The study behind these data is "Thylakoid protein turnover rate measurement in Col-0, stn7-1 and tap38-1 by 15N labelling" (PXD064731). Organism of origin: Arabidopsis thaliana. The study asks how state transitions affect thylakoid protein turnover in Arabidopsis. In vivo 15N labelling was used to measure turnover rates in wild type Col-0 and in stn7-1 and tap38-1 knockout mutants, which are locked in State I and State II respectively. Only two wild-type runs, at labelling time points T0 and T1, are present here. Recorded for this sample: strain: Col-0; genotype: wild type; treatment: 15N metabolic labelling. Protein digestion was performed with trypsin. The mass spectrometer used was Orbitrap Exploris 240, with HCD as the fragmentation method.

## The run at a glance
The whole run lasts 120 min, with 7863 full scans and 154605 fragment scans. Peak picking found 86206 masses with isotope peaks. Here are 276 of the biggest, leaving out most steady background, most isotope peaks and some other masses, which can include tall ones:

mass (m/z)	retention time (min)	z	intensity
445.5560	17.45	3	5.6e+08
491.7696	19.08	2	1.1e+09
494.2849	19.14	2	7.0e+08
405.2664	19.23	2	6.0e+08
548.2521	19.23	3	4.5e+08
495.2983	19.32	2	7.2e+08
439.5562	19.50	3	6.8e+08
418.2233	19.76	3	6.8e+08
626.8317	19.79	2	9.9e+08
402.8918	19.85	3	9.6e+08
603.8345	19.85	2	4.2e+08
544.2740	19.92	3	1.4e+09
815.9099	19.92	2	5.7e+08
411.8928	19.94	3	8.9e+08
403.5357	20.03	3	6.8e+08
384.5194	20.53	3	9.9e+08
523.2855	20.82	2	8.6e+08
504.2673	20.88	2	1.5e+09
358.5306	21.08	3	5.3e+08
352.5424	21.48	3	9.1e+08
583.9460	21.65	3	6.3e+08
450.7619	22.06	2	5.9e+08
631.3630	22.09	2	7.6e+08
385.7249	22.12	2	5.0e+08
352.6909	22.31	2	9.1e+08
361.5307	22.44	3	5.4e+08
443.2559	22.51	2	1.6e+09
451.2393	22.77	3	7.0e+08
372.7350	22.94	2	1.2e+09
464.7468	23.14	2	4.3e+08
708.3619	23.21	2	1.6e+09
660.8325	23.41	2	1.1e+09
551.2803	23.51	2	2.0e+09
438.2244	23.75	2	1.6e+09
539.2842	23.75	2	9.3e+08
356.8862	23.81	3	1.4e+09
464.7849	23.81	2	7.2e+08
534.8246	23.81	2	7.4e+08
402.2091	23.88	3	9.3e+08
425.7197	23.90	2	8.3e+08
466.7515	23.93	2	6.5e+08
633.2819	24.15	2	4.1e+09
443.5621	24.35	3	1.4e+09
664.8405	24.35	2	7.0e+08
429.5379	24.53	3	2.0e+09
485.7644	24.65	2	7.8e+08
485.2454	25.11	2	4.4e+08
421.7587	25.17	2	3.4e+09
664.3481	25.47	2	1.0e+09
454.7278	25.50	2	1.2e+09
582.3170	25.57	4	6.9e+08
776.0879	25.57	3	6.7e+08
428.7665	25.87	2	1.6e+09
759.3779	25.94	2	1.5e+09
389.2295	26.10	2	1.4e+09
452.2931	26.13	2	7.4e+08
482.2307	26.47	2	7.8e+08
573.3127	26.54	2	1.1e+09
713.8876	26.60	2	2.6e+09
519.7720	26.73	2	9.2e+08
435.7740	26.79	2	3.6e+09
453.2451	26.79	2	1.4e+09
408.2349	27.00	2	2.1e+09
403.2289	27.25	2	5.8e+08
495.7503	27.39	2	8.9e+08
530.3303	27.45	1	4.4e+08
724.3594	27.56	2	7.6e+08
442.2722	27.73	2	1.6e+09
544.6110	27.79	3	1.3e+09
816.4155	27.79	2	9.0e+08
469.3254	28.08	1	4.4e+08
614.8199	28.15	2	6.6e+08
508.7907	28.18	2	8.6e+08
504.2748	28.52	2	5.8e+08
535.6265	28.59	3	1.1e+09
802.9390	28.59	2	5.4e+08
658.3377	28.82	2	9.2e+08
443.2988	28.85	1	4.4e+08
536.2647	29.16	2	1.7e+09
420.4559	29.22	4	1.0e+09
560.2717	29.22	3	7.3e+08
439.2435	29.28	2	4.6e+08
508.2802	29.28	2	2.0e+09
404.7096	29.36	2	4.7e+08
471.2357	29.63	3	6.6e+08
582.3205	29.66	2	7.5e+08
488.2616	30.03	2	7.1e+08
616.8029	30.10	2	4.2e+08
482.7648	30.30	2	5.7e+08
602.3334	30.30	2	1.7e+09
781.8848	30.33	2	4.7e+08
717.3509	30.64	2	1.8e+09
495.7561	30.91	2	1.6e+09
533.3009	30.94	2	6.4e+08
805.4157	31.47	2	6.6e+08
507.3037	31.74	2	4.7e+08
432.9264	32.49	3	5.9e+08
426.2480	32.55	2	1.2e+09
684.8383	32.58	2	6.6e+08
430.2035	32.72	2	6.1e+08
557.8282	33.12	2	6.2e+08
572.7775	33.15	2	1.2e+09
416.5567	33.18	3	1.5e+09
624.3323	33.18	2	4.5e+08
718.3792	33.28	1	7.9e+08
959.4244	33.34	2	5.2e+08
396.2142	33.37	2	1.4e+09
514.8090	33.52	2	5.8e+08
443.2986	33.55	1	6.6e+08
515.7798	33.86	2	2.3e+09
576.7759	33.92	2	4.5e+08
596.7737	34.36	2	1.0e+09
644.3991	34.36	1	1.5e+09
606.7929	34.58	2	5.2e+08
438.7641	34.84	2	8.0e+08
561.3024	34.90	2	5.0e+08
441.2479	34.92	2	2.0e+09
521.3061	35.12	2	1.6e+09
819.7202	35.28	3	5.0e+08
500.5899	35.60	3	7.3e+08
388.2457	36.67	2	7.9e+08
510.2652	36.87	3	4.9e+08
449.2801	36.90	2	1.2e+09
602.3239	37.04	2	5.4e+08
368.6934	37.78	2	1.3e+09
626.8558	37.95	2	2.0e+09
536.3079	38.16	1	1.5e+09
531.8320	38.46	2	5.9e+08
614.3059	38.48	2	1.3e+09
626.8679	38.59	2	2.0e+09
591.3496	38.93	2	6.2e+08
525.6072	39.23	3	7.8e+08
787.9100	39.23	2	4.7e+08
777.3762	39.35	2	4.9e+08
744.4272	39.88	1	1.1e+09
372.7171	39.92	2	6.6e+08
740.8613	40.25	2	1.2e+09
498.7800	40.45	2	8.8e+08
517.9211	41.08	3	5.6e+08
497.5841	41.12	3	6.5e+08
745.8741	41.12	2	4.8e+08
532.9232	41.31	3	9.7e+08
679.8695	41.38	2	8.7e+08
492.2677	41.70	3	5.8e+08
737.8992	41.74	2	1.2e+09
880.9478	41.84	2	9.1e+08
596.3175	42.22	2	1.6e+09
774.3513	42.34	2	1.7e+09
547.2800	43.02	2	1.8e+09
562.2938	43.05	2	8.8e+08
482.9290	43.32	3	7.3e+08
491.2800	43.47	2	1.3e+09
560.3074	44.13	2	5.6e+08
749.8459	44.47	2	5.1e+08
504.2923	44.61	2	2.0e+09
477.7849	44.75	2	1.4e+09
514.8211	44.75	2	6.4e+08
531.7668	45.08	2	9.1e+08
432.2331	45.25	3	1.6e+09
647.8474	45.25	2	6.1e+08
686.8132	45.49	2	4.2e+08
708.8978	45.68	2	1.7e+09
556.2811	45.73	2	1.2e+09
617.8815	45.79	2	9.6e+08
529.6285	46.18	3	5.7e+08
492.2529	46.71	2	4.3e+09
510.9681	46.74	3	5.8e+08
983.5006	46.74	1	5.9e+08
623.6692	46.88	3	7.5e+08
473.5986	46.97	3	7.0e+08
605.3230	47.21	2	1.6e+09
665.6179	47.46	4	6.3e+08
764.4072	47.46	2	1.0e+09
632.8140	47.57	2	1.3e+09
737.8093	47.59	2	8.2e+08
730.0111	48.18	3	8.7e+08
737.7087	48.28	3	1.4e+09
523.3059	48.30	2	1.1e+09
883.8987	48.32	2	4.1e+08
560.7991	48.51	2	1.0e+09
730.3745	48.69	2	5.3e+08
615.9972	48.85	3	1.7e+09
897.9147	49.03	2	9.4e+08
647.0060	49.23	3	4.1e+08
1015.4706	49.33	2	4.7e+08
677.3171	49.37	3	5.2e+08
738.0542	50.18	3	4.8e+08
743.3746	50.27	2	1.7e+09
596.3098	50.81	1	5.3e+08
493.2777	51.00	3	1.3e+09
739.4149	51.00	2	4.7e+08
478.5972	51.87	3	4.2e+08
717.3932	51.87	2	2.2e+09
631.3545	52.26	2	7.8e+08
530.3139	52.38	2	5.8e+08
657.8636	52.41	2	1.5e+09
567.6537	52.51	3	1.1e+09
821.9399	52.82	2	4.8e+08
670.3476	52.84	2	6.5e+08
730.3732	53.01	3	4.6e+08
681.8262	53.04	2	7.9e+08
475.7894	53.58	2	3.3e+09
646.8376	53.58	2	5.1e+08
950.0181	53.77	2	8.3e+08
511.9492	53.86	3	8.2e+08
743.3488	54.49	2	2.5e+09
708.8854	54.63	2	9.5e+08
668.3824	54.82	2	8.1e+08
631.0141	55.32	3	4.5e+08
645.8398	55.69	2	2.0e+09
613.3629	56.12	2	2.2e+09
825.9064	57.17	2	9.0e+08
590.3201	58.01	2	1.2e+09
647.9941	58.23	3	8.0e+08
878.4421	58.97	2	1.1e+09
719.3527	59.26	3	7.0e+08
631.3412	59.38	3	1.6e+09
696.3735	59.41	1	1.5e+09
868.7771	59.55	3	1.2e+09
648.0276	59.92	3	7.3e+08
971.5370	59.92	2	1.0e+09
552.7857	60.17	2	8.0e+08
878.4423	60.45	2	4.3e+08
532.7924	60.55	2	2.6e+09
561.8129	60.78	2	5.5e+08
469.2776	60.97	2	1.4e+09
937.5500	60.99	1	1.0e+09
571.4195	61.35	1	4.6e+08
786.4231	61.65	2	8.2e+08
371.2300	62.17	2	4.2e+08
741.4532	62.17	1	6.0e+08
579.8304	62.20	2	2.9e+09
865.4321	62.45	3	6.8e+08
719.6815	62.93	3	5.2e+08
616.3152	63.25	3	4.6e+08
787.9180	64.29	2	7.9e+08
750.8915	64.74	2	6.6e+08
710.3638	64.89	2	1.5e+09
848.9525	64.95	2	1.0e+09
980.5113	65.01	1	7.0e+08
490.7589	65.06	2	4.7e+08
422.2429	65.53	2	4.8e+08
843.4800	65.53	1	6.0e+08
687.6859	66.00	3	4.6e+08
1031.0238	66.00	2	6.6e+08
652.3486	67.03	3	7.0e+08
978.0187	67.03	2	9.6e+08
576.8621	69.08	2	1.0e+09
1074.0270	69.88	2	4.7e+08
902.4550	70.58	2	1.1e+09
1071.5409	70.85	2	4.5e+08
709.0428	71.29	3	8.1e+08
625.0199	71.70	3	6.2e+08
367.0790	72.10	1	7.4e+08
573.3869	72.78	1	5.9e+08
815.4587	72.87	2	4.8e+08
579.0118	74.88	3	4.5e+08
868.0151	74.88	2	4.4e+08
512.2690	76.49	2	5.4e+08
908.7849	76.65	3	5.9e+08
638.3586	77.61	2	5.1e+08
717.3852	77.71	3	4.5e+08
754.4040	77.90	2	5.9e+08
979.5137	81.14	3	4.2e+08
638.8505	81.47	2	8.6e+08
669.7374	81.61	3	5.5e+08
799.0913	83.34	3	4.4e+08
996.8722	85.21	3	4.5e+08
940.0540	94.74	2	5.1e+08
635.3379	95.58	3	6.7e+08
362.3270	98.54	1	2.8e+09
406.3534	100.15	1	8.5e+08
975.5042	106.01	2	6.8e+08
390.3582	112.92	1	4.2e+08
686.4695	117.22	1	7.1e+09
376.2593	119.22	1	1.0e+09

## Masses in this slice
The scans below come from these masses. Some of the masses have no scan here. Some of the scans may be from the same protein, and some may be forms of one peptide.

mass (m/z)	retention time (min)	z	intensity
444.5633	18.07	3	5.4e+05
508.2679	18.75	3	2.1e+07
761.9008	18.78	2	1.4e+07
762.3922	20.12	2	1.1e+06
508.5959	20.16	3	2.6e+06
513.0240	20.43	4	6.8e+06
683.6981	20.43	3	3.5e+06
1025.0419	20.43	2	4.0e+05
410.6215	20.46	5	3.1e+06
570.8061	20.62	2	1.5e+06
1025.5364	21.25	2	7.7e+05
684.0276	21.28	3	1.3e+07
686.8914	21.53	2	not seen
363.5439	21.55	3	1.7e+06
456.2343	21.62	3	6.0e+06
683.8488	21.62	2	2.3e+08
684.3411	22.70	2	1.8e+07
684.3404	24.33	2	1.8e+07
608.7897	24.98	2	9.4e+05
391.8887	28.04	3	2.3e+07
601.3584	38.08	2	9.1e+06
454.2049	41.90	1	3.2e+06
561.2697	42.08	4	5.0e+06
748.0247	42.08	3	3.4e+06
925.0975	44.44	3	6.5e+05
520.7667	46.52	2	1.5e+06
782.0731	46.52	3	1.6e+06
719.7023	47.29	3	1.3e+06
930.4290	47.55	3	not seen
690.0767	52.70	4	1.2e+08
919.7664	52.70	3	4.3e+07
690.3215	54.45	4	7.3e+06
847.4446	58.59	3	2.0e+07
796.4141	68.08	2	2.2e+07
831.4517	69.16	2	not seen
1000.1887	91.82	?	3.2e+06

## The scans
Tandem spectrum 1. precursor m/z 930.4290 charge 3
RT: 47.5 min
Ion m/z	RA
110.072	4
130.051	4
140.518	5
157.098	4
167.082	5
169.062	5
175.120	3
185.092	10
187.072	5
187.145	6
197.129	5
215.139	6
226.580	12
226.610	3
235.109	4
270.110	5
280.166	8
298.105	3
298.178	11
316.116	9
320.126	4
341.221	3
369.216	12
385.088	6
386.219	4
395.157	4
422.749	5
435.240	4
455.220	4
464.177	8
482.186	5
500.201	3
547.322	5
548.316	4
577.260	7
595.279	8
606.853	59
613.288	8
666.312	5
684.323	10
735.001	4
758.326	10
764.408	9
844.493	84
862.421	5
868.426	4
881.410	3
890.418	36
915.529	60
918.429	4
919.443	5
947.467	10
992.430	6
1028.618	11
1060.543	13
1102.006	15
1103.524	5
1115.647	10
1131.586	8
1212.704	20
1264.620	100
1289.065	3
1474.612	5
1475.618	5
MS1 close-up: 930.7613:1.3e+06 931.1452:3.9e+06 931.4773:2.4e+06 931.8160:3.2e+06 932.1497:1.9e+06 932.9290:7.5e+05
Possible peptides:
  ITADDAPGETWHM(+31.99)VFSHQGEIPYR (20%)
  ITADDAPGETW(+31.99)HMVFSHQGEIPYR (10%)
The site of the modification is ambiguous.
Protein: Ferredoxin--NADP reductase, leaf isozyme 2, chloroplastic (LFNR2, Q8W493), if the peptide is right
Peak assignments, assuming the first: 175.120 -> y1 | 435.240 -> y3 | 548.316 -> y4 | 1102.006 -> y18++ | 215.139 -> b2 | 684.323 -> b7 | 197.129 -> b2-H2O | 666.312 -> b7-H2O | 187.145 -> a2 | 110.072 -> imm(H)

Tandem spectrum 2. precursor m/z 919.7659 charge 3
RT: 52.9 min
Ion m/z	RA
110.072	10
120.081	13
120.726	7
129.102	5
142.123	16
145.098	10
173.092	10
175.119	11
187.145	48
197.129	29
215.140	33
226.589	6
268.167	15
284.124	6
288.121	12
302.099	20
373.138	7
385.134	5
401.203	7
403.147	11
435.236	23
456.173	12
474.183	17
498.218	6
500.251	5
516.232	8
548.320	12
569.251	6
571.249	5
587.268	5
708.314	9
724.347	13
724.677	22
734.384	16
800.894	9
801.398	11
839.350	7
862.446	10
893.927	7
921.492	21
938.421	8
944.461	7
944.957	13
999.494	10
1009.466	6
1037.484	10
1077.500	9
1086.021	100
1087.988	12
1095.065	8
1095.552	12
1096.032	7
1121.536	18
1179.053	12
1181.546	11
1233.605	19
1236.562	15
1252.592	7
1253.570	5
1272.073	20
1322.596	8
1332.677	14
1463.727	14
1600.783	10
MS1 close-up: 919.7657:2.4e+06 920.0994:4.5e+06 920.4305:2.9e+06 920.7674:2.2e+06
Possible peptides:
  ITADDAPGETWHMVFSHQGEIPYR (99%)
Protein: Ferredoxin--NADP reductase, leaf isozyme 2, chloroplastic (LFNR2, Q8W493)
Peak assignments: 175.119 -> y1 | 435.236 -> y3 | 548.320 -> y4 | 734.384 -> y6 | 862.446 -> y7 | 999.494 -> y8 | 500.251 -> y8++ | 1233.605 -> y10 | 1332.677 -> y11 | 1463.727 -> y12 | 1600.783 -> y13 | 800.894 -> y13++ | 893.927 -> y14++ | 944.461 -> y15++ | 1037.484 -> y17++ | 1086.021 -> y18++ | 1121.536 -> y19++ | 1179.053 -> y20++ | 1236.562 -> y21++ | 1272.073 -> y22++ | 1322.596 -> y23++ | 215.140 -> b2 | 401.203 -> b4 | 516.232 -> b5 | 587.268 -> b6 | 1077.500 -> y18-NH3++ | 197.129 -> b2-H2O | 268.167 -> b3-H2O | 498.218 -> b5-H2O | 569.251 -> b6-H2O | 187.145 -> a2 | 145.098 -> int TA-CO | 173.092 -> int TA | 284.124 -> int DAP | 288.121 -> int TAD | 302.099 -> int ADD | 373.138 -> int ADDA | 403.147 -> int TADD | 571.249 -> int PGETW | 708.314 -> int PGETWH | 110.072 -> imm(H) | 120.081 -> imm(F) | 801.398 -> y13++ isotope | 944.957 -> y15++ isotope

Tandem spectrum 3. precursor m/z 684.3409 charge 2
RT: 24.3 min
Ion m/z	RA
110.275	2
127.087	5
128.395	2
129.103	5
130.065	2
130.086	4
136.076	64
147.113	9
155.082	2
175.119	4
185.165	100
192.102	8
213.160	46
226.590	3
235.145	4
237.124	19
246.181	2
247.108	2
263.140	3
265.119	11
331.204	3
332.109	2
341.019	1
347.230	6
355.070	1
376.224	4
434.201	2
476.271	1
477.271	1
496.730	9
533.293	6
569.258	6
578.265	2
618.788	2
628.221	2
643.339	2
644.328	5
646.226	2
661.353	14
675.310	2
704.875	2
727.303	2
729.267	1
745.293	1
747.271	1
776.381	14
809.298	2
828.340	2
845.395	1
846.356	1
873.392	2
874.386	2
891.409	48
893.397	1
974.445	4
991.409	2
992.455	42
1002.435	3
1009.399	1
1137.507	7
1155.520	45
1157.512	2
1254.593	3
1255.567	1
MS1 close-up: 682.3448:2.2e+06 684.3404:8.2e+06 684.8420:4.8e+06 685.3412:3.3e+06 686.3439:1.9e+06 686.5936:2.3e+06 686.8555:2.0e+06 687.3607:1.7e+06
Possible peptides:
  LVYTN(+0.98)DQGETVK (99%)
Protein: Ferredoxin--NADP reductase, leaf isozyme 2, chloroplastic (LFNR2, Q8W493)
Peak assignments: 147.113 -> y1 | 246.181 -> y2 | 347.230 -> y3 | 476.271 -> y4 | 533.293 -> y5 | 661.353 -> y6 | 776.381 -> y7 | 891.409 -> y8 | 992.455 -> y9 | 496.730 -> y9++ | 1155.520 -> y10 | 578.265 -> y10++ | 1254.593 -> y11 | 213.160 -> b2 | 376.224 -> b3 | 477.271 -> b4 | 129.103 -> y1-H2O | 130.086 -> y1-NH3 | 643.339 -> y6-H2O | 644.328 -> y6-NH3 | 873.392 -> y8-H2O | 974.445 -> y9-H2O | 1137.507 -> y10-H2O | 569.258 -> y10-H2O++ | 618.788 -> y11-H2O++ | 185.165 -> a2 | 235.145 -> int VY-CO | 237.124 -> int YT-CO | 247.108 -> int YT-H2O | 263.140 -> int VY | 265.119 -> int YT | 332.109 -> int TN(+0.98)D | 136.076 -> imm(Y)

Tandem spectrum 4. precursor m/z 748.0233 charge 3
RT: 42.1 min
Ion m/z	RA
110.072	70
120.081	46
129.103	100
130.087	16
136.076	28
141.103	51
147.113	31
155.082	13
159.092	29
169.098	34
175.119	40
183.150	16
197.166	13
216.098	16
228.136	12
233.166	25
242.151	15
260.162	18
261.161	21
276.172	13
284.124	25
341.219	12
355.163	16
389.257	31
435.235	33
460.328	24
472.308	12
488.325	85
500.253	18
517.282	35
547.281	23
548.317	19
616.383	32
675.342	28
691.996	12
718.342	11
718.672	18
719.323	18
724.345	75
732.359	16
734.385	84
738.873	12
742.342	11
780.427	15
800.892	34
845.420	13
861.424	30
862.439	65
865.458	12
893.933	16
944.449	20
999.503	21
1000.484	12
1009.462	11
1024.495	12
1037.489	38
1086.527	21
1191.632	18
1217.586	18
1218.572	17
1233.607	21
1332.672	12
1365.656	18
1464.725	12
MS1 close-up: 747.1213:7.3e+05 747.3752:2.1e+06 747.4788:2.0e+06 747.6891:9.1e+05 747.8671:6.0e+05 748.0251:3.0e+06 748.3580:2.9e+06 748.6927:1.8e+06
Compared with scan 2, this peptide measures about 515.23 Da lighter. Recurring here: that scan's y8, y8++, y10, y11, y13++, y14++, y15++ and y17++.
Possible peptides:
  APGETWHMVFSHQGEIPYR (99%)
Protein: Ferredoxin--NADP reductase, leaf isozyme 2, chloroplastic (LFNR2, Q8W493)
Peak assignments: 175.119 -> y1 | 435.235 -> y3 | 548.317 -> y4 | 734.385 -> y6 | 862.439 -> y7 | 999.503 -> y8 | 500.253 -> y8++ | 1086.527 -> y9 | 1233.607 -> y10 | 1332.672 -> y11 | 732.359 -> y12++ | 800.892 -> y13++ | 893.933 -> y14++ | 944.449 -> y15++ | 1037.489 -> y17++ | 691.996 -> y17+++ | 724.345 -> y18+++ | 169.098 -> b2 | 355.163 -> b4 | 1009.462 -> b9 | 845.420 -> y7-NH3 | 141.103 -> a2 | 742.342 -> parent-NH3+++ | 155.082 -> int PG | 284.124 -> int PGE | 110.072 -> imm(H) | 120.081 -> imm(F) | 136.076 -> imm(Y) | 159.092 -> imm(W)

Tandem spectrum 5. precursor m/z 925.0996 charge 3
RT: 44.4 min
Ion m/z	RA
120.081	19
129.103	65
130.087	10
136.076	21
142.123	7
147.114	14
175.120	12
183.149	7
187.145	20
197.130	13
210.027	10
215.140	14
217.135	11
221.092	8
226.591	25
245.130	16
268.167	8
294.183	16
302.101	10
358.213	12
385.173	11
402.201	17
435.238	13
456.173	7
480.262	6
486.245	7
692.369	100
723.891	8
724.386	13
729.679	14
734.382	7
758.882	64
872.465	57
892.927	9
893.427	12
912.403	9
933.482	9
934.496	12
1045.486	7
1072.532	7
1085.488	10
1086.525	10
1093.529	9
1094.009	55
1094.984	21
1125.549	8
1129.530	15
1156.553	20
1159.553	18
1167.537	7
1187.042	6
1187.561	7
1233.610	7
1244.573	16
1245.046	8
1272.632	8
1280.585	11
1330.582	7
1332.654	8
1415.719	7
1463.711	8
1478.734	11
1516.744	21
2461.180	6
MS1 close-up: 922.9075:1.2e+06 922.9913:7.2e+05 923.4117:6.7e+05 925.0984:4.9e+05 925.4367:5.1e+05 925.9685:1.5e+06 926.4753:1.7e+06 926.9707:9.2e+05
Relative to scan 2, the neutral mass is about 16.00 Da heavier. The peaks in common include scan 2's b2, y1, y3, y6, y10 and y11. Shifted by that mass, divided by the ion's charge: scan 2's y17++ to 1045.486, y18++ to 1094.009, y19++ to 1129.530, y20++ to 1187.042, y21++ to 1244.573.
Possible peptides:
  ITADDAPGETWHM(+15.99)VFSHQGEIPYR (95%)
Protein: Ferredoxin--NADP reductase, leaf isozyme 2, chloroplastic (LFNR2, Q8W493)
Peak assignments: 175.120 -> y1 | 435.238 -> y3 | 734.382 -> y6 | 1086.525 -> y9 | 1233.610 -> y10 | 1332.654 -> y11 | 1045.486 -> y17++ | 1094.009 -> y18++ | 1129.530 -> y19++ | 1187.042 -> y20++ | 1244.573 -> y21++ | 1330.582 -> y23++ | 215.140 -> b2 | 1415.719 -> y12-CH4SO | 892.927 -> y14-H2O++ | 893.427 -> y14-NH3++ | 1085.488 -> y18-NH3++ | 197.130 -> b2-H2O | 268.167 -> b3-H2O | 187.145 -> a2 | 302.101 -> int ADD | 385.173 -> int PGET | 120.081 -> imm(F) | 136.076 -> imm(Y)

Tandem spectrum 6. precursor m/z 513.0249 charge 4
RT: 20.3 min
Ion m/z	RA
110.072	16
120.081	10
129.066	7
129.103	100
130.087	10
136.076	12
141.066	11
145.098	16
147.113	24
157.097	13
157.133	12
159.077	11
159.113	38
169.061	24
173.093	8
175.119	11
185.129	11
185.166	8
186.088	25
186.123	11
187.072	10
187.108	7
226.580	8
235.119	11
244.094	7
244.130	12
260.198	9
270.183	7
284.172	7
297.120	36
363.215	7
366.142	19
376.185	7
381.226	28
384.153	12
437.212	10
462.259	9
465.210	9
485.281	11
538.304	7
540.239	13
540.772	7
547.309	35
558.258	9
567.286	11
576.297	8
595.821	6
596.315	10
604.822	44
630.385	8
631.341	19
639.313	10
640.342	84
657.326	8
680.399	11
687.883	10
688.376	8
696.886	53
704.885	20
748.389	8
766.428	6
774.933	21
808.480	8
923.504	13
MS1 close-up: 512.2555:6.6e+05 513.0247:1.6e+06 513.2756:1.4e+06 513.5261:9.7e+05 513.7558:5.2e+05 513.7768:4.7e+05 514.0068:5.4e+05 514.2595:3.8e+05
Possible peptides:
  EGQSVGVIADGIDKNGKPHK (99%)
Protein: Ferredoxin--NADP reductase, leaf isozyme 2, chloroplastic (LFNR2, Q8W493)
Peak assignments: 147.113 -> y1 | 284.172 -> y2 | 381.226 -> y3 | 808.480 -> y7 | 923.504 -> y8 | 462.259 -> y8++ | 547.309 -> y10++ | 604.822 -> y11++ | 640.342 -> y12++ | 696.886 -> y13++ | 774.933 -> y15++ | 187.072 -> b2 | 558.258 -> b6 | 657.326 -> b7 | 129.103 -> y1-H2O | 130.087 -> y1-NH3 | 363.215 -> y3-H2O | 538.304 -> y10-H2O++ | 595.821 -> y11-H2O++ | 596.315 -> y11-NH3++ | 631.341 -> y12-H2O++ | 687.883 -> y13-H2O++ | 688.376 -> y13-NH3++ | 766.428 -> y15-NH3++ | 169.061 -> b2-H2O | 297.120 -> b3-H2O | 384.153 -> b4-H2O | 540.239 -> b6-H2O | 639.313 -> b7-H2O | 159.077 -> a2 | 157.097 -> int VG | 157.133 -> int IA-CO | 159.113 -> int SV-CO | 185.129 -> int IA | 186.088 -> int GQ | 186.123 -> int GK | 187.108 -> int SV | 235.119 -> int PH | 244.094 -> int ADG | 244.130 -> int DK | 270.183 -> int GVI | 110.072 -> imm(H)

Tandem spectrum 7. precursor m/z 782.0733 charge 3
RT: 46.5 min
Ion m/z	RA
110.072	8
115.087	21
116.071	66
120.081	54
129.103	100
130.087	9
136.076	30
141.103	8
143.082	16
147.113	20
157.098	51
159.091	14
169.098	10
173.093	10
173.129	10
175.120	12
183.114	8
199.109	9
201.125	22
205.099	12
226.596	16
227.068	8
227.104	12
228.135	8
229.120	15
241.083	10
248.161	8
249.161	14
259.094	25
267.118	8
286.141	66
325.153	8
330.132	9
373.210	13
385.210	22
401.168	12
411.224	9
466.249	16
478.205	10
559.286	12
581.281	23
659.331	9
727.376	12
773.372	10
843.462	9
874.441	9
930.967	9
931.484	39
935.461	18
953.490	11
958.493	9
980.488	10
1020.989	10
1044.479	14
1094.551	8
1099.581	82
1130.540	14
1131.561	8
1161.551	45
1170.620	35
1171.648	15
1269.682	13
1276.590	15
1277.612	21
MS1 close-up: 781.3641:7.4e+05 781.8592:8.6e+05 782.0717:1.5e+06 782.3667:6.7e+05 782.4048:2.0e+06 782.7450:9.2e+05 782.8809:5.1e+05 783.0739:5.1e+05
Possible peptides:
  GVEVVNSGGFEVAPAPFEGKPEK (90%)
Protein: Proton pump-interactor 1 (PPI1, O23144)
Peak assignments: 147.113 -> y1 | 373.210 -> y3 | 931.484 -> y8 | 466.249 -> y8++ | 1099.581 -> y10 | 1170.620 -> y11 | 1269.682 -> y12 | 930.967 -> y18++ | 980.488 -> y19++ | 1094.551 -> y21++ | 157.098 -> b2 | 286.141 -> b3 | 385.210 -> b4 | 130.087 -> y1-NH3 | 129.103 -> a2 | 141.103 -> int AP-CO | 169.098 -> int AP | 199.109 -> int PE-CO | 201.125 -> int VE-CO | 205.099 -> int GF | 227.104 -> int PE | 229.120 -> int VE | 559.286 -> int PFEGK | 120.081 -> imm(F)

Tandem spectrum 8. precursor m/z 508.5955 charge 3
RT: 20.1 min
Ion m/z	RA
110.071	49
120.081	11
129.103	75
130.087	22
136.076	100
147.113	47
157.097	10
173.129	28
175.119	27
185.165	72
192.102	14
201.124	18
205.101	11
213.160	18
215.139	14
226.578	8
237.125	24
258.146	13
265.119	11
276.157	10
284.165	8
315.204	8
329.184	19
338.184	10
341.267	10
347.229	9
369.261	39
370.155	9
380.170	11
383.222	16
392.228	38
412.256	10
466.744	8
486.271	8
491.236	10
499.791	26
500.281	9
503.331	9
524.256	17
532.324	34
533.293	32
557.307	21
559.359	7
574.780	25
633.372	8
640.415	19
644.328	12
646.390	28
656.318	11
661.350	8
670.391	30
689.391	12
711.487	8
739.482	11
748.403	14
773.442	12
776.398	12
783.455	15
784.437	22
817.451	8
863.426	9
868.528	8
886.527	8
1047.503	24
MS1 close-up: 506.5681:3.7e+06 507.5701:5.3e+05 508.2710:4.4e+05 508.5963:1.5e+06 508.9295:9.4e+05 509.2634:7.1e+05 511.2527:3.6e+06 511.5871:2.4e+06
Relative to scan 3, the neutral mass is about 156.10 Da heavier. Recurring here: scan 3's y1, y3, y5 and y6. Moved by the same mass: scan 3's b2 to 369.261 (b3 here), b3 to 532.324 (b4 here), b4 to 633.372 (b5 here).
Possible peptides:
  RLVYTN(+0.98)DQGETVK (99%)
Protein: Ferredoxin--NADP reductase, leaf isozyme 2, chloroplastic (LFNR2, Q8W493)
Peak assignments: 147.113 -> y1 | 347.229 -> y3 | 533.293 -> y5 | 661.350 -> y6 | 369.261 -> b3 | 532.324 -> b4 | 633.372 -> b5 | 748.403 -> b6 | 863.426 -> b7 | 129.103 -> y1-H2O | 130.087 -> y1-NH3 | 258.146 -> y5-H2O++ | 644.328 -> y6-NH3 | 341.267 -> a3 | 136.076 -> imm(Y)

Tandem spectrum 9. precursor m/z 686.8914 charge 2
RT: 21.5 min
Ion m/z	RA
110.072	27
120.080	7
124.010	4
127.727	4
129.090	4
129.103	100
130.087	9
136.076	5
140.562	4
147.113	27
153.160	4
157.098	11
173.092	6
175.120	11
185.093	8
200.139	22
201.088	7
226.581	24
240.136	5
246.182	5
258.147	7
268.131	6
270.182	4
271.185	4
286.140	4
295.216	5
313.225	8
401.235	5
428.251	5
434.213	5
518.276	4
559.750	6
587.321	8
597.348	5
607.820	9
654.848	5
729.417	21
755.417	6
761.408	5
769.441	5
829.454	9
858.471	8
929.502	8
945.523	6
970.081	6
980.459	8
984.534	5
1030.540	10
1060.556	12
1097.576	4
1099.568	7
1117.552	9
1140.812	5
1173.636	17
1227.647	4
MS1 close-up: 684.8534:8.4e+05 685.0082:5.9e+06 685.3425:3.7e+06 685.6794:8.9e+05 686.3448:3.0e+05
Possible peptides:
  AKLDLADKELEK (99%)
Protein: Proton pump-interactor 1 (PPI1, O23144)
Peak assignments: 147.113 -> y1 | 518.276 -> y4 | 761.408 -> y6 | 945.523 -> y8 | 1060.556 -> y9 | 1173.636 -> y10 | 587.321 -> y10++ | 200.139 -> b2 | 313.225 -> b3 | 428.251 -> b4 | 984.534 -> b9 | 129.103 -> y1-H2O | 130.087 -> y1-NH3 | 258.147 -> y2-H2O | 295.216 -> b3-H2O

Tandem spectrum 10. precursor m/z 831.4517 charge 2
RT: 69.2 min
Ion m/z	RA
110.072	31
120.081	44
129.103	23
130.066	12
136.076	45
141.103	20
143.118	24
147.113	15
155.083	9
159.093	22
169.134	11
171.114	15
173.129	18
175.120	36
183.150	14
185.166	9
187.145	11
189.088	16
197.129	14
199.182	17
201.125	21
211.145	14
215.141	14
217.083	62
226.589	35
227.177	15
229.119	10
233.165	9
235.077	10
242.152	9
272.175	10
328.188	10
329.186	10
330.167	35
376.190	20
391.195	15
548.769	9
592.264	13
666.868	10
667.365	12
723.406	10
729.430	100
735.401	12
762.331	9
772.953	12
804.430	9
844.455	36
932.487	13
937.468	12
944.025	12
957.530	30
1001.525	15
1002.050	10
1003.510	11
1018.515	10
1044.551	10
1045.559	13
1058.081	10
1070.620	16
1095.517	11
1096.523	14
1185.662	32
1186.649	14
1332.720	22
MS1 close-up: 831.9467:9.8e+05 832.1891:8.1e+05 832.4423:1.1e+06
Possible peptides:
  SELFDLLDPLKSER (90%)
Protein: Proton pump-interactor 1 (PPI1, O23144)
Peak assignments: 175.120 -> y1 | 391.195 -> y3 | 729.430 -> y6 | 844.455 -> y7 | 1070.620 -> y9 | 1185.662 -> y10 | 1332.720 -> y11 | 666.868 -> y11++ | 723.406 -> y12++ | 217.083 -> b2 | 330.167 -> b3 | 592.264 -> b5 | 189.088 -> a2 | 183.150 -> int PL-CO | 199.182 -> int LL-CO | 201.125 -> int DL-CO | 211.145 -> int PL | 227.177 -> int LL | 229.119 -> int DL | 376.190 -> int LFD | 120.081 -> imm(F) | 667.365 -> y11++ isotope

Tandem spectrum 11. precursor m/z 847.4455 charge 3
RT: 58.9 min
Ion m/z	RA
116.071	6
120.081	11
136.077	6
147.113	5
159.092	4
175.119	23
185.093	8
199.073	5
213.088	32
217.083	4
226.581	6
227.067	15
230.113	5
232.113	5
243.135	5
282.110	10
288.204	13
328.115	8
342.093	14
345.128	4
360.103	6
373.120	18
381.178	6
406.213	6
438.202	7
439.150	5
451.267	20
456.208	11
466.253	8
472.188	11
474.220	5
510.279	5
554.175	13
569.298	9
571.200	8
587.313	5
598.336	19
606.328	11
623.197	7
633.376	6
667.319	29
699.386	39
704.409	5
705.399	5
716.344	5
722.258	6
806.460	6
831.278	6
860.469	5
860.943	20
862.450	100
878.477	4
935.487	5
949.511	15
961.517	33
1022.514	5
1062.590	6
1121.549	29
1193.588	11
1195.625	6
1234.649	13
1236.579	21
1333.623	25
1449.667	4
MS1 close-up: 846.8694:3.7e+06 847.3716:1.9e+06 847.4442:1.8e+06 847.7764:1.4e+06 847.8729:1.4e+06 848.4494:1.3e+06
Possible peptides:
  RLYSIASSALGDLGNSETVSLC(+57.02)VK (99%)
Protein: Ferredoxin--NADP reductase, leaf isozyme 2, chloroplastic (LFNR2, Q8W493)
Peak assignments: 147.113 -> y1 | 406.213 -> y3 | 606.328 -> y5 | 705.399 -> y6 | 935.487 -> y8 | 1022.514 -> y9 | 1193.588 -> y11 | 633.376 -> b5 | 704.409 -> b6 | 878.477 -> b8 | 949.511 -> b9 | 1062.590 -> b10 | 1234.649 -> b12 | 860.469 -> b8-H2O | 466.253 -> b9-H2O++ | 136.077 -> imm(Y)

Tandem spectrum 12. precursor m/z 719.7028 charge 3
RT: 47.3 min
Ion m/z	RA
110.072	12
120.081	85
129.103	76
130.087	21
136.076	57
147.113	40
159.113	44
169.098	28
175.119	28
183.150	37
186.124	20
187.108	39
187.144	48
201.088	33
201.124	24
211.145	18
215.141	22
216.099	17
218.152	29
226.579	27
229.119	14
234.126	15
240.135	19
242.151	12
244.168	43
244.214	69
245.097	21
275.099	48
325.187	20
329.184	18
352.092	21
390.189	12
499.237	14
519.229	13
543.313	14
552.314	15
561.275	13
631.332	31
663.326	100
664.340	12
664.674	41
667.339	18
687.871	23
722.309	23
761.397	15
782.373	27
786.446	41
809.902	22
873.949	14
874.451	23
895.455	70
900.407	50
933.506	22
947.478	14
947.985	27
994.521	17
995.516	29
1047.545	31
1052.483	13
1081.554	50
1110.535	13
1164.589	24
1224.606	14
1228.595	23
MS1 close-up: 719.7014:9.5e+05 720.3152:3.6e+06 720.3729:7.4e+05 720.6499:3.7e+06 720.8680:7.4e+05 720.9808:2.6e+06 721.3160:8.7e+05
Possible peptides:
  LDQGKGDDAPINFGSVGELPK (90%)
Protein: Proton pump-interactor 1 (PPI1, O23144)
Peak assignments: 147.113 -> y1 | 244.168 -> y2 | 543.313 -> y5 | 786.446 -> y8 | 933.506 -> y9 | 1047.545 -> y10 | 229.119 -> b2 | 900.407 -> b9 | 499.237 -> b10++ | 1110.535 -> b11 | 1224.606 -> b12 | 129.103 -> y1-H2O | 130.087 -> y1-NH3 | 201.124 -> a2 | 329.184 -> a3 | 325.187 -> int PIN | 120.081 -> imm(F)
Probably co-isolated: LPM(+15.99)SVIDDYTIR/2 at m/z 719.87, with 175.119 -> y1 | 211.145 -> b2 | 552.314 -> y4 | 667.339 -> y5 | 782.373 -> y6 | 895.455 -> y7 | 994.521 -> y8 | 1081.554 -> y9 | 1228.595 -> y10

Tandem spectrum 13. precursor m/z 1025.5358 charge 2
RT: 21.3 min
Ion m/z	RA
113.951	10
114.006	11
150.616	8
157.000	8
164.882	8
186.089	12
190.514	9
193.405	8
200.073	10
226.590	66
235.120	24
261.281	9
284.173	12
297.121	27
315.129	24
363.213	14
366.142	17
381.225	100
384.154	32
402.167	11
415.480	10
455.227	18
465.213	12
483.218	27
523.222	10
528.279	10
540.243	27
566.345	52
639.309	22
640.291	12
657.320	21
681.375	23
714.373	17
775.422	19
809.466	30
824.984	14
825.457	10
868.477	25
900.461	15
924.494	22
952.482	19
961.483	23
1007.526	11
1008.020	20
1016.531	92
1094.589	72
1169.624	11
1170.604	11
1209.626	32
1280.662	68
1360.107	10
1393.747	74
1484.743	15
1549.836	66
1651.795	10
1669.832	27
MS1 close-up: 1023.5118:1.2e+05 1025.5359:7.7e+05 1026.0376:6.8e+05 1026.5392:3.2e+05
Against scan 6, this peptide measures about 0.99 Da heavier. Recurring here: scan 6's b7, y2 and y3. Shifted by that mass, divided by the ion's charge: scan 6's y7 to 809.466, y8 to 924.494, y15++ to 775.422.
Possible peptides:
  EGQSVGVIADGIDKN(+0.98)GKPHK (99%)
Protein: Ferredoxin--NADP reductase, leaf isozyme 2, chloroplastic (LFNR2, Q8W493)
Peak assignments: 284.173 -> y2 | 381.225 -> y3 | 566.345 -> y5 | 681.375 -> y6 | 809.466 -> y7 | 924.494 -> y8 | 1094.589 -> y10 | 1209.626 -> y11 | 1280.662 -> y12 | 1393.747 -> y13 | 1549.836 -> y15 | 775.422 -> y15++ | 868.477 -> y17++ | 315.129 -> b3 | 402.167 -> b4 | 657.320 -> b7 | 1484.743 -> b15 | 1669.832 -> b17 | 952.482 -> b19++ | 363.213 -> y3-H2O | 297.121 -> b3-H2O | 384.154 -> b4-H2O | 483.218 -> b5-H2O | 540.243 -> b6-H2O | 639.309 -> b7-H2O | 640.291 -> b7-NH3 | 1016.531 -> parent-H2O++ | 186.089 -> int GQ | 235.120 -> int PH

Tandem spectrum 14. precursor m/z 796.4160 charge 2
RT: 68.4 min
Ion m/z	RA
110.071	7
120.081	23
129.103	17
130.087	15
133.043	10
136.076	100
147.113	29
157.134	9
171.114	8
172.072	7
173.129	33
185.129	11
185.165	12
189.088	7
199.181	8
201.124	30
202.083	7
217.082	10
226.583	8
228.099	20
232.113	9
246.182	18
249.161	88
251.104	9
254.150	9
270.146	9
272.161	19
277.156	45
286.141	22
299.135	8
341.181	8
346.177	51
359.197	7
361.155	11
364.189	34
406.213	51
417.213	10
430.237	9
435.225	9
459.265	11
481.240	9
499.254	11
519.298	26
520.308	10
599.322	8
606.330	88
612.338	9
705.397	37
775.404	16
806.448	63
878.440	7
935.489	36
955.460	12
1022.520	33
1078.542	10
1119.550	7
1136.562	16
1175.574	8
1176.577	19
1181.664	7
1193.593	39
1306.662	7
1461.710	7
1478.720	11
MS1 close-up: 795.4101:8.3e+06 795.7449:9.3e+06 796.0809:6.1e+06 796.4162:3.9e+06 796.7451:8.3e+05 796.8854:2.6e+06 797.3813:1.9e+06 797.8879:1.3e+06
Relative to scan 11, the neutral mass is about 948.50 Da lighter. Recurring here: scan 11's y1, y3, y5, y6, y8, y9 and y11.
Possible peptides:
  LGDLGNSETVSLC(+57.02)VK (90%)
Protein: Ferredoxin--NADP reductase, leaf isozyme 2, chloroplastic (LFNR2, Q8W493)
Peak assignments: 147.113 -> y1 | 246.182 -> y2 | 406.213 -> y3 | 519.298 -> y4 | 606.330 -> y5 | 705.397 -> y6 | 806.448 -> y7 | 935.489 -> y8 | 1022.520 -> y9 | 1136.562 -> y10 | 1193.593 -> y11 | 1306.662 -> y12 | 1478.720 -> y14 | 171.114 -> b2 | 286.141 -> b3 | 129.103 -> y1-H2O | 130.087 -> y1-NH3 | 1175.574 -> y11-H2O | 172.072 -> int GN | 173.129 -> int TV-CO | 189.088 -> int SE-CO | 201.124 -> int TV | 202.083 -> int NS | 217.082 -> int SE | 361.155 -> int SLC(+57.02) | 133.043 -> imm(C(cam))

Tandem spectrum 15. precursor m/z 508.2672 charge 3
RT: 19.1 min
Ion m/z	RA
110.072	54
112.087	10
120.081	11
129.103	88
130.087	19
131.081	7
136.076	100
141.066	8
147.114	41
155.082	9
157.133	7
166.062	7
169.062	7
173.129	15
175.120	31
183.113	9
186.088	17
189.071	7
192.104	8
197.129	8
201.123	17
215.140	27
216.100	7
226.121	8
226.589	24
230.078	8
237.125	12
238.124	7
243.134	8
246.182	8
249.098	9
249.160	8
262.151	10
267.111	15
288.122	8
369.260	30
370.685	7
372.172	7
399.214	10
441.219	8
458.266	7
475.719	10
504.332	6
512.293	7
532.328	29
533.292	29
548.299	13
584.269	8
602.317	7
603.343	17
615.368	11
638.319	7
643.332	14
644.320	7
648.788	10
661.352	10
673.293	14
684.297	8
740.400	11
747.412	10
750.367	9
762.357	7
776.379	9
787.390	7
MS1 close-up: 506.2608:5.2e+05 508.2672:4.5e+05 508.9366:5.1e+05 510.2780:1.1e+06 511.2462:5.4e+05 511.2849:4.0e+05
Relative to scan 8, this peptide measures about 0.98 Da lighter. Shared peaks include that scan's b3, b4, y1, y5 and y6. Moved by the same mass: that scan's b6 to 747.412.
Possible peptides:
  RLVYTNDQGETVK (99%)
Protein: Ferredoxin--NADP reductase, leaf isozyme 2, chloroplastic (LFNR2, Q8W493)
Peak assignments: 147.114 -> y1 | 246.182 -> y2 | 533.292 -> y5 | 661.352 -> y6 | 776.379 -> y7 | 369.260 -> b3 | 532.328 -> b4 | 747.412 -> b6 | 129.103 -> y1-H2O | 130.087 -> y1-NH3 | 458.266 -> y4-H2O | 643.332 -> y6-H2O | 644.320 -> y6-NH3 | 615.368 -> b5-H2O | 504.332 -> a4 | 112.087 -> imm(R-NH3) | 136.076 -> imm(Y)

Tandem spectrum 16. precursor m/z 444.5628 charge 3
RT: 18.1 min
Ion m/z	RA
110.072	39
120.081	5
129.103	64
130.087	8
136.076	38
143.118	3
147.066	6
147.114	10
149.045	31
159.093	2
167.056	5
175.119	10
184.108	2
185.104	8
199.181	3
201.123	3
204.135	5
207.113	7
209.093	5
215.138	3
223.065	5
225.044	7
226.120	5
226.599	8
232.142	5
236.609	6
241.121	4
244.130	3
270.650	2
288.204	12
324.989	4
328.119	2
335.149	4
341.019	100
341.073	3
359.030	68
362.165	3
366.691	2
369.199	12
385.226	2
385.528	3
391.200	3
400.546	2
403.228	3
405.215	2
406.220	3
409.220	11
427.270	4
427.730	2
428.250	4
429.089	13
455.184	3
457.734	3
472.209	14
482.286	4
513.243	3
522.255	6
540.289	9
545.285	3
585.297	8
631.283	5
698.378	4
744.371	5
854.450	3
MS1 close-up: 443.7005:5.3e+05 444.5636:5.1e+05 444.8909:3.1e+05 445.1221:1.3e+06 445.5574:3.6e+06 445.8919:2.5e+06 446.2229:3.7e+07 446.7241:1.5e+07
Possible peptides:
  DKAYSNIHDLR (98%)
Protein: Proton pump-interactor 1 (PPI1, O23144)
Peak assignments: 175.119 -> y1 | 288.204 -> y2 | 403.228 -> y3 | 540.289 -> y4 | 270.650 -> y4++ | 854.450 -> y7 | 427.730 -> y7++ | 406.220 -> y10+++ | 244.130 -> b2 | 385.226 -> y3-H2O | 226.120 -> b2-H2O | 110.072 -> imm(H) | 136.076 -> imm(Y)

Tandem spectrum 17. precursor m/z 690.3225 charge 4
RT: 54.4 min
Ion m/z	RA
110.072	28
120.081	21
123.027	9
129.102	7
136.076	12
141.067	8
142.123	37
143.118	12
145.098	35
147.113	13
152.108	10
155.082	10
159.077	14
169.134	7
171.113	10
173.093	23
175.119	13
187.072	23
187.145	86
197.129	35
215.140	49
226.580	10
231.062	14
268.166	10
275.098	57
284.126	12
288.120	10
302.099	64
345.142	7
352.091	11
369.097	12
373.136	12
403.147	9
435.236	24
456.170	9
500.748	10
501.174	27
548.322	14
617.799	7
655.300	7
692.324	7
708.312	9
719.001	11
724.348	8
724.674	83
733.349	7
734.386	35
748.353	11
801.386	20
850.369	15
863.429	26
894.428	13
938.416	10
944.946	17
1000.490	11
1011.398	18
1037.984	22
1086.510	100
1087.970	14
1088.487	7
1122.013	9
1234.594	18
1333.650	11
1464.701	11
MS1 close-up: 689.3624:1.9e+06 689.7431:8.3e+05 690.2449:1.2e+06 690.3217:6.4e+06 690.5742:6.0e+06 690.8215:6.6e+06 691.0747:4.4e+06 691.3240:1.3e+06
Compared with scan 2, the neutral mass is about 0.99 Da heavier. The peaks in common include scan 2's b2, y1, y3, y4 and y6. Moved by the same mass, divided by the ion's charge: scan 2's y7 to 863.429, y8 to 1000.490, y8++ to 500.748, y10 to 1234.594, y11 to 1333.650.
Possible peptides:
  ITADDAPGETWHMVFSHQ(+0.98)GEIPYR (99%)
Protein: Ferredoxin--NADP reductase, leaf isozyme 2, chloroplastic (LFNR2, Q8W493)
Peak assignments: 175.119 -> y1 | 435.236 -> y3 | 548.322 -> y4 | 734.386 -> y6 | 863.429 -> y7 | 1000.490 -> y8 | 500.748 -> y8++ | 1234.594 -> y10 | 617.799 -> y10++ | 1333.650 -> y11 | 1464.701 -> y12 | 801.386 -> y13++ | 894.428 -> y14++ | 944.946 -> y15++ | 1037.984 -> y17++ | 692.324 -> y17+++ | 1086.510 -> y18++ | 724.674 -> y18+++ | 748.353 -> y19+++ | 215.140 -> b2 | 724.348 -> y12-NH3++ | 197.129 -> b2-H2O | 268.166 -> b3-H2O | 187.145 -> a2 | 145.098 -> int TA-CO | 155.082 -> int PG | 159.077 -> int AD-CO | 173.093 -> int TA | 187.072 -> int AD | 231.062 -> int DD | 284.126 -> int DAP | 288.120 -> int TAD | 302.099 -> int ADD | 373.136 -> int ADDA | 403.147 -> int TADD | 708.312 -> int PGETWH | 110.072 -> imm(H) | 120.081 -> imm(F) | 136.076 -> imm(Y)

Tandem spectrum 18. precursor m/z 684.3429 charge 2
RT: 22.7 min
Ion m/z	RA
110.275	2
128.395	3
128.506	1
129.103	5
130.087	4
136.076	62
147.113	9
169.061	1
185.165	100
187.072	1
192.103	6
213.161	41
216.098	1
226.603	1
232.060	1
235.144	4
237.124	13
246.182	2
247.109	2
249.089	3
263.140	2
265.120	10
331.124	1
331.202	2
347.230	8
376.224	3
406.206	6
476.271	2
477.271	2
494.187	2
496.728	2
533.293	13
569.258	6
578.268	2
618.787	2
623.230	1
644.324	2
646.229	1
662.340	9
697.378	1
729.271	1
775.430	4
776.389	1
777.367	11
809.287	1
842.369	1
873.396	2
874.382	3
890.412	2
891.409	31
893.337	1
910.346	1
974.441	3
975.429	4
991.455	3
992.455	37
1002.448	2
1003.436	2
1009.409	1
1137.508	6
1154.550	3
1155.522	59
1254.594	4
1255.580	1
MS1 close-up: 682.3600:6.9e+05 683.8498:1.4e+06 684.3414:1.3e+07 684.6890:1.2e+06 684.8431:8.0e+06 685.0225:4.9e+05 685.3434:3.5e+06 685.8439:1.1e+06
Same precursor as scan 3, but 2 min earlier. A modification may sit on another residue here, which would move the fragments between the two sites. Shared peaks include scan 3's y4, y5, y8, y9, y9++, y10, y10++ and y11.
Possible peptides:
  LVYTNDQ(+0.98)GETVK (99%)
Protein: Ferredoxin--NADP reductase, leaf isozyme 2, chloroplastic (LFNR2, Q8W493)
Peak assignments: 147.113 -> y1 | 246.182 -> y2 | 347.230 -> y3 | 476.271 -> y4 | 533.293 -> y5 | 662.340 -> y6 | 777.367 -> y7 | 891.409 -> y8 | 992.455 -> y9 | 496.728 -> y9++ | 1155.522 -> y10 | 578.268 -> y10++ | 1254.594 -> y11 | 213.161 -> b2 | 376.224 -> b3 | 477.271 -> b4 | 129.103 -> y1-H2O | 130.087 -> y1-NH3 | 644.324 -> y6-H2O | 873.396 -> y8-H2O | 974.441 -> y9-H2O | 975.429 -> y9-NH3 | 1137.508 -> y10-H2O | 569.258 -> y10-H2O++ | 618.787 -> y11-H2O++ | 1003.436 -> b9-H2O | 185.165 -> a2 | 187.072 -> int Q(+0.98)G | 216.098 -> int TN | 235.144 -> int VY-CO | 237.124 -> int YT-CO | 247.109 -> int YT-H2O | 263.140 -> int VY | 265.120 -> int YT | 331.124 -> int TND | 494.187 -> int YTND | 136.076 -> imm(Y)

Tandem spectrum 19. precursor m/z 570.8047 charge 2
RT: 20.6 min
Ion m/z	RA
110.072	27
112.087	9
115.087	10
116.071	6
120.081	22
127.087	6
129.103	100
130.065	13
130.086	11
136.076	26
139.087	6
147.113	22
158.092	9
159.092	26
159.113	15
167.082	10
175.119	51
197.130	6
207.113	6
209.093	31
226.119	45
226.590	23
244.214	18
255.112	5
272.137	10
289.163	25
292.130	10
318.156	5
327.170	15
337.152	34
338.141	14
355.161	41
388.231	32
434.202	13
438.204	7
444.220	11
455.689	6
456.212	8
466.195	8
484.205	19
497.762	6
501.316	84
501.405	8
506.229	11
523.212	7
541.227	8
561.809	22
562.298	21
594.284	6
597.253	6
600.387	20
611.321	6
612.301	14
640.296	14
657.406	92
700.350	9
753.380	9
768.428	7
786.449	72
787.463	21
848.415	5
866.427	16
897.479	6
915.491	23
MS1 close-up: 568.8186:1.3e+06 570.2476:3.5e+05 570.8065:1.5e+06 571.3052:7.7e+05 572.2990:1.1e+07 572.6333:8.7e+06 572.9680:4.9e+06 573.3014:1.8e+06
Possible peptides:
  KN(-17.03)EEGVIVNR (40%)
Protein: Ferredoxin--NADP reductase, leaf isozyme 2, chloroplastic (LFNR2, Q8W493), if the peptide is right
Peak assignments: 175.119 -> y1 | 289.163 -> y2 | 388.231 -> y3 | 501.316 -> y4 | 600.387 -> y5 | 657.406 -> y6 | 786.449 -> y7 | 915.491 -> y8 | 226.119 -> b2 | 355.161 -> b3 | 484.205 -> b4 | 541.227 -> b5 | 640.296 -> b6 | 753.380 -> b7 | 158.092 -> y1-NH3 | 272.137 -> y2-NH3 | 897.479 -> y8-H2O | 209.093 -> b2-NH3 | 337.152 -> b3-H2O | 466.195 -> b4-H2O | 523.212 -> b5-H2O | 327.170 -> a3 | 456.212 -> a4 | 612.301 -> a6 | 562.298 -> parent-NH3++ | 112.087 -> imm(R-NH3)

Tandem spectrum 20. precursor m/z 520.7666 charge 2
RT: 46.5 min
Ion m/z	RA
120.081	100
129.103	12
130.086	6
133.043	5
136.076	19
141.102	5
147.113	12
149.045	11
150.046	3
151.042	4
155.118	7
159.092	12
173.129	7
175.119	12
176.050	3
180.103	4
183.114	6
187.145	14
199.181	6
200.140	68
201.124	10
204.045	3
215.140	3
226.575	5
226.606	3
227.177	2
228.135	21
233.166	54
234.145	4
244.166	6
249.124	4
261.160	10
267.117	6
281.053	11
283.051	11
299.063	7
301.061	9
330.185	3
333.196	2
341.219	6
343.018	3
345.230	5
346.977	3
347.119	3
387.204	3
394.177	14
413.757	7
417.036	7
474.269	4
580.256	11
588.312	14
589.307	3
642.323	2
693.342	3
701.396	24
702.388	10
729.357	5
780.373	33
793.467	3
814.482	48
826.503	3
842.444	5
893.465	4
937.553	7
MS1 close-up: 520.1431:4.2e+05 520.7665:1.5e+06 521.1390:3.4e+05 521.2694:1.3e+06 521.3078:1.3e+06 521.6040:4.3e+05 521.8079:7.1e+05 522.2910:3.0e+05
Possible peptides:
  FISLWC(+57.02)SK (99%)
Protein: Proton pump-interactor 1 (PPI1, O23144)
Peak assignments: 147.113 -> y1 | 234.145 -> y2 | 394.177 -> y3 | 580.256 -> y4 | 693.342 -> y5 | 780.373 -> y6 | 893.465 -> y7 | 261.160 -> b2 | 129.103 -> y1-H2O | 130.086 -> y1-NH3 | 330.185 -> b3-H2O | 233.166 -> a2 | 387.204 -> int SLW | 120.081 -> imm(F) | 133.043 -> imm(C(cam)) | 159.092 -> imm(W)

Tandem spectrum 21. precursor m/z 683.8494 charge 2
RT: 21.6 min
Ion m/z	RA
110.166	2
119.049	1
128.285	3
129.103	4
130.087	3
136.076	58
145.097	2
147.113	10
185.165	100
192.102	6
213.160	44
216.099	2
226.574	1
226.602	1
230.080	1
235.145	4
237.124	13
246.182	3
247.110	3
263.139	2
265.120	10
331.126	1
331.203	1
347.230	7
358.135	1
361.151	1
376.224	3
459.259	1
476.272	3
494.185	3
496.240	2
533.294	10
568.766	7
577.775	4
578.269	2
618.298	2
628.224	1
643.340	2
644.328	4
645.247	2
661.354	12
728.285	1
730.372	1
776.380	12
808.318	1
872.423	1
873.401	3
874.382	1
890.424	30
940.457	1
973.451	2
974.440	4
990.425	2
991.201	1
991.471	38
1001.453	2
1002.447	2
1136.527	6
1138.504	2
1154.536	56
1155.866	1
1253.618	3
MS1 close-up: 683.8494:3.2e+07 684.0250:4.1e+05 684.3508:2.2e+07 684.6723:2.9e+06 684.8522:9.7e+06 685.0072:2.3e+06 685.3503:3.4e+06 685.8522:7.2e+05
Relative to scan 3, this peptide measures about 0.98 Da lighter. Shared peaks include scan 3's b3, y1, y2, y3, y4, y5, y6 and y7. Moved by the same mass, divided by the ion's charge: scan 3's y8 to 890.424, y9 to 991.471, y9++ to 496.240, y10 to 1154.536, y10++ to 577.775.
Possible peptides:
  LVYTNDQGETVK (99%)
Protein: Ferredoxin--NADP reductase, leaf isozyme 2, chloroplastic (LFNR2, Q8W493)
Peak assignments: 147.113 -> y1 | 246.182 -> y2 | 347.230 -> y3 | 476.272 -> y4 | 533.294 -> y5 | 661.354 -> y6 | 776.380 -> y7 | 890.424 -> y8 | 991.471 -> y9 | 496.240 -> y9++ | 1154.536 -> y10 | 577.775 -> y10++ | 213.160 -> b2 | 376.224 -> b3 | 129.103 -> y1-H2O | 130.087 -> y1-NH3 | 643.340 -> y6-H2O | 644.328 -> y6-NH3 | 974.440 -> y9-NH3 | 1136.527 -> y10-H2O | 568.766 -> y10-H2O++ | 618.298 -> y11-H2O++ | 459.259 -> b4-H2O | 1002.447 -> b9-H2O | 185.165 -> a2 | 216.099 -> int TN | 230.080 -> int ND | 235.145 -> int VY-CO | 237.124 -> int YT-CO | 247.110 -> int YT-H2O | 263.139 -> int VY | 265.120 -> int YT | 331.126 -> int TND | 358.135 -> int NDQ | 136.076 -> imm(Y)

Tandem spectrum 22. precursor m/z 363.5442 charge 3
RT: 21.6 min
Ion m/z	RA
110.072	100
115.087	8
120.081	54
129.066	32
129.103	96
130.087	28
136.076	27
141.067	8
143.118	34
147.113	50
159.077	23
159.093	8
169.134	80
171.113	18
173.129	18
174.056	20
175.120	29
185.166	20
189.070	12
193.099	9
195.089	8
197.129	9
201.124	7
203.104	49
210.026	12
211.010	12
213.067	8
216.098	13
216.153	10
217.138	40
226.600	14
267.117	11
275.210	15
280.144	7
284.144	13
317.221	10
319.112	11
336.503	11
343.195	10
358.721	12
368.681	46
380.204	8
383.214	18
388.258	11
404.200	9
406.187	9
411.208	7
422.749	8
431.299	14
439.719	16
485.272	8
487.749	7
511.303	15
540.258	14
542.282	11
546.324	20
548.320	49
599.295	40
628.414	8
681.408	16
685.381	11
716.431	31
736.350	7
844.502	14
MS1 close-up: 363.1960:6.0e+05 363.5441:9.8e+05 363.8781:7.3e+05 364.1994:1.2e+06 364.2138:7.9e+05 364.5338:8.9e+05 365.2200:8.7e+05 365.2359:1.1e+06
Possible peptides:
  LMGAGLDGVKK (99%)
Protein: Proton pump-interactor 1 (PPI1, O23144)
Peak assignments: 147.113 -> y1 | 275.210 -> y2 | 431.299 -> y4 | 216.153 -> y4++ | 546.324 -> y5 | 716.431 -> y7 | 358.721 -> y7++ | 844.502 -> y9 | 422.749 -> y9++ | 129.103 -> y1-H2O | 130.087 -> y1-NH3 | 284.144 -> b3-H2O | 217.138 -> a2

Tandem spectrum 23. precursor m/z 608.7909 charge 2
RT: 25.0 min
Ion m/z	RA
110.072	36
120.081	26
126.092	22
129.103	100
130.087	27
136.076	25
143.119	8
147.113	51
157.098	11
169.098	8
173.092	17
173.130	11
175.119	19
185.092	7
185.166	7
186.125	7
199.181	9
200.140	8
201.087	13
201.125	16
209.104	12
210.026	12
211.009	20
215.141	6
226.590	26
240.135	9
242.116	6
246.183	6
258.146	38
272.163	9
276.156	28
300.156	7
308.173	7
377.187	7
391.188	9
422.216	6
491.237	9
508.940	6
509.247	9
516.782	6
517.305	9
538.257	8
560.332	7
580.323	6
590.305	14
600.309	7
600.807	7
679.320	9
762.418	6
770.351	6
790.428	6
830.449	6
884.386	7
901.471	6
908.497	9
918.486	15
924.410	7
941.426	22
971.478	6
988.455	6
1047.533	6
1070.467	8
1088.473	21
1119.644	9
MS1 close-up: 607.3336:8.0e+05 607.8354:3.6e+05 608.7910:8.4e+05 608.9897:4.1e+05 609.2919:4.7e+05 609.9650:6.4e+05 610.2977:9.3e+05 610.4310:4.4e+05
Possible peptides:
  KGFNTMFDEK (99%)
Protein: Proton pump-interactor 1 (PPI1, O23144)
Peak assignments: 147.113 -> y1 | 276.156 -> y2 | 391.188 -> y3 | 538.257 -> y4 | 770.351 -> y6 | 884.386 -> y7 | 1088.473 -> y9 | 186.125 -> b2 | 679.320 -> b6 | 941.426 -> b8 | 1070.467 -> b9 | 129.103 -> y1-H2O | 130.087 -> y1-NH3 | 258.146 -> y2-H2O | 169.098 -> b2-NH3 | 924.410 -> b8-NH3 | 120.081 -> imm(F)

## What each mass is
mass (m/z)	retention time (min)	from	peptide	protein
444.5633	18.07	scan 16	DKAYSNIHDLR	PPI1
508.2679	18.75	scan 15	RLVYTNDQGETVK	LFNR2
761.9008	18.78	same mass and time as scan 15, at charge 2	RLVYTNDQGETVK	LFNR2
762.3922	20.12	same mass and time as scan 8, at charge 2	RLVYTN(+0.98)DQGETVK	LFNR2
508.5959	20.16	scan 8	RLVYTN(+0.98)DQGETVK	LFNR2
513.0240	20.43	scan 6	EGQSVGVIADGIDKNGKPHK	LFNR2
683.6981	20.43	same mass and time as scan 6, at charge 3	EGQSVGVIADGIDKNGKPHK	LFNR2
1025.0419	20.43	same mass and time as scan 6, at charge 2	EGQSVGVIADGIDKNGKPHK	LFNR2
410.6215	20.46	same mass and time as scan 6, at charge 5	EGQSVGVIADGIDKNGKPHK	LFNR2
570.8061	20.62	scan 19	KN(-17.03)EEGVIVNR (only a guess)	LFNR2, if the peptide is right
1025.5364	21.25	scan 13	EGQSVGVIADGIDKN(+0.98)GKPHK	LFNR2
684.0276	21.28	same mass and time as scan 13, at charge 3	EGQSVGVIADGIDKN(+0.98)GKPHK	LFNR2
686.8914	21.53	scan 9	AKLDLADKELEK	PPI1
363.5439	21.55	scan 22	LMGAGLDGVKK	PPI1
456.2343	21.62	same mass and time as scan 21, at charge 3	LVYTNDQGETVK	LFNR2
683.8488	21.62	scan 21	LVYTNDQGETVK	LFNR2
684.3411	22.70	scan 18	LVYTNDQ(+0.98)GETVK	LFNR2
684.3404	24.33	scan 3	LVYTN(+0.98)DQGETVK	LFNR2
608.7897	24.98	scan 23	KGFNTMFDEK	PPI1
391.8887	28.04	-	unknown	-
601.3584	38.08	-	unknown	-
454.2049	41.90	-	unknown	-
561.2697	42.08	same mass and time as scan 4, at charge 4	APGETWHMVFSHQGEIPYR	LFNR2
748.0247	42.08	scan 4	APGETWHMVFSHQGEIPYR	LFNR2
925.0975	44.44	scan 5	ITADDAPGETWHM(+15.99)VFSHQGEIPYR	LFNR2
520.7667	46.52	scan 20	FISLWC(+57.02)SK	PPI1
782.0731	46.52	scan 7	GVEVVNSGGFEVAPAPFEGKPEK	PPI1
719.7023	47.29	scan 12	LDQGKGDDAPINFGSVGELPK	PPI1
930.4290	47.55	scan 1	ITADDAPGETWHM(+31.99)VFSHQGEIPYR (only a guess)	LFNR2, if the peptide is right
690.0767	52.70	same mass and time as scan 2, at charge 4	ITADDAPGETWHMVFSHQGEIPYR	LFNR2
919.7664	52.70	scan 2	ITADDAPGETWHMVFSHQGEIPYR	LFNR2
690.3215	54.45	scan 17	ITADDAPGETWHMVFSHQ(+0.98)GEIPYR	LFNR2
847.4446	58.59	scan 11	RLYSIASSALGDLGNSETVSLC(+57.02)VK	LFNR2
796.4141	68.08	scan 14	LGDLGNSETVSLC(+57.02)VK	LFNR2
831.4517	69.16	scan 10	SELFDLLDPLKSER	PPI1
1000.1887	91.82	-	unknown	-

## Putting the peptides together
- Scans 2, 3, 4, 5, 6, 8, 11, 13, 14, 15, 17, 18 and 21: 7 peptides of Ferredoxin--NADP reductase, leaf isozyme 2, chloroplastic (LFNR2, Q8W493). These scans cover residues 103-146 and 148-184 of its 369 residues. Scans 1 and 19 may belong here too.
- Scans 7, 9, 10, 12, 16, 20, 22 and 23: 8 peptides of Proton pump-interactor 1 (PPI1, O23144). These scans cover residues 2-24, 28-48, 94-105, 125-148, 246-256, 294-304 and 347-354 of its 612 residues.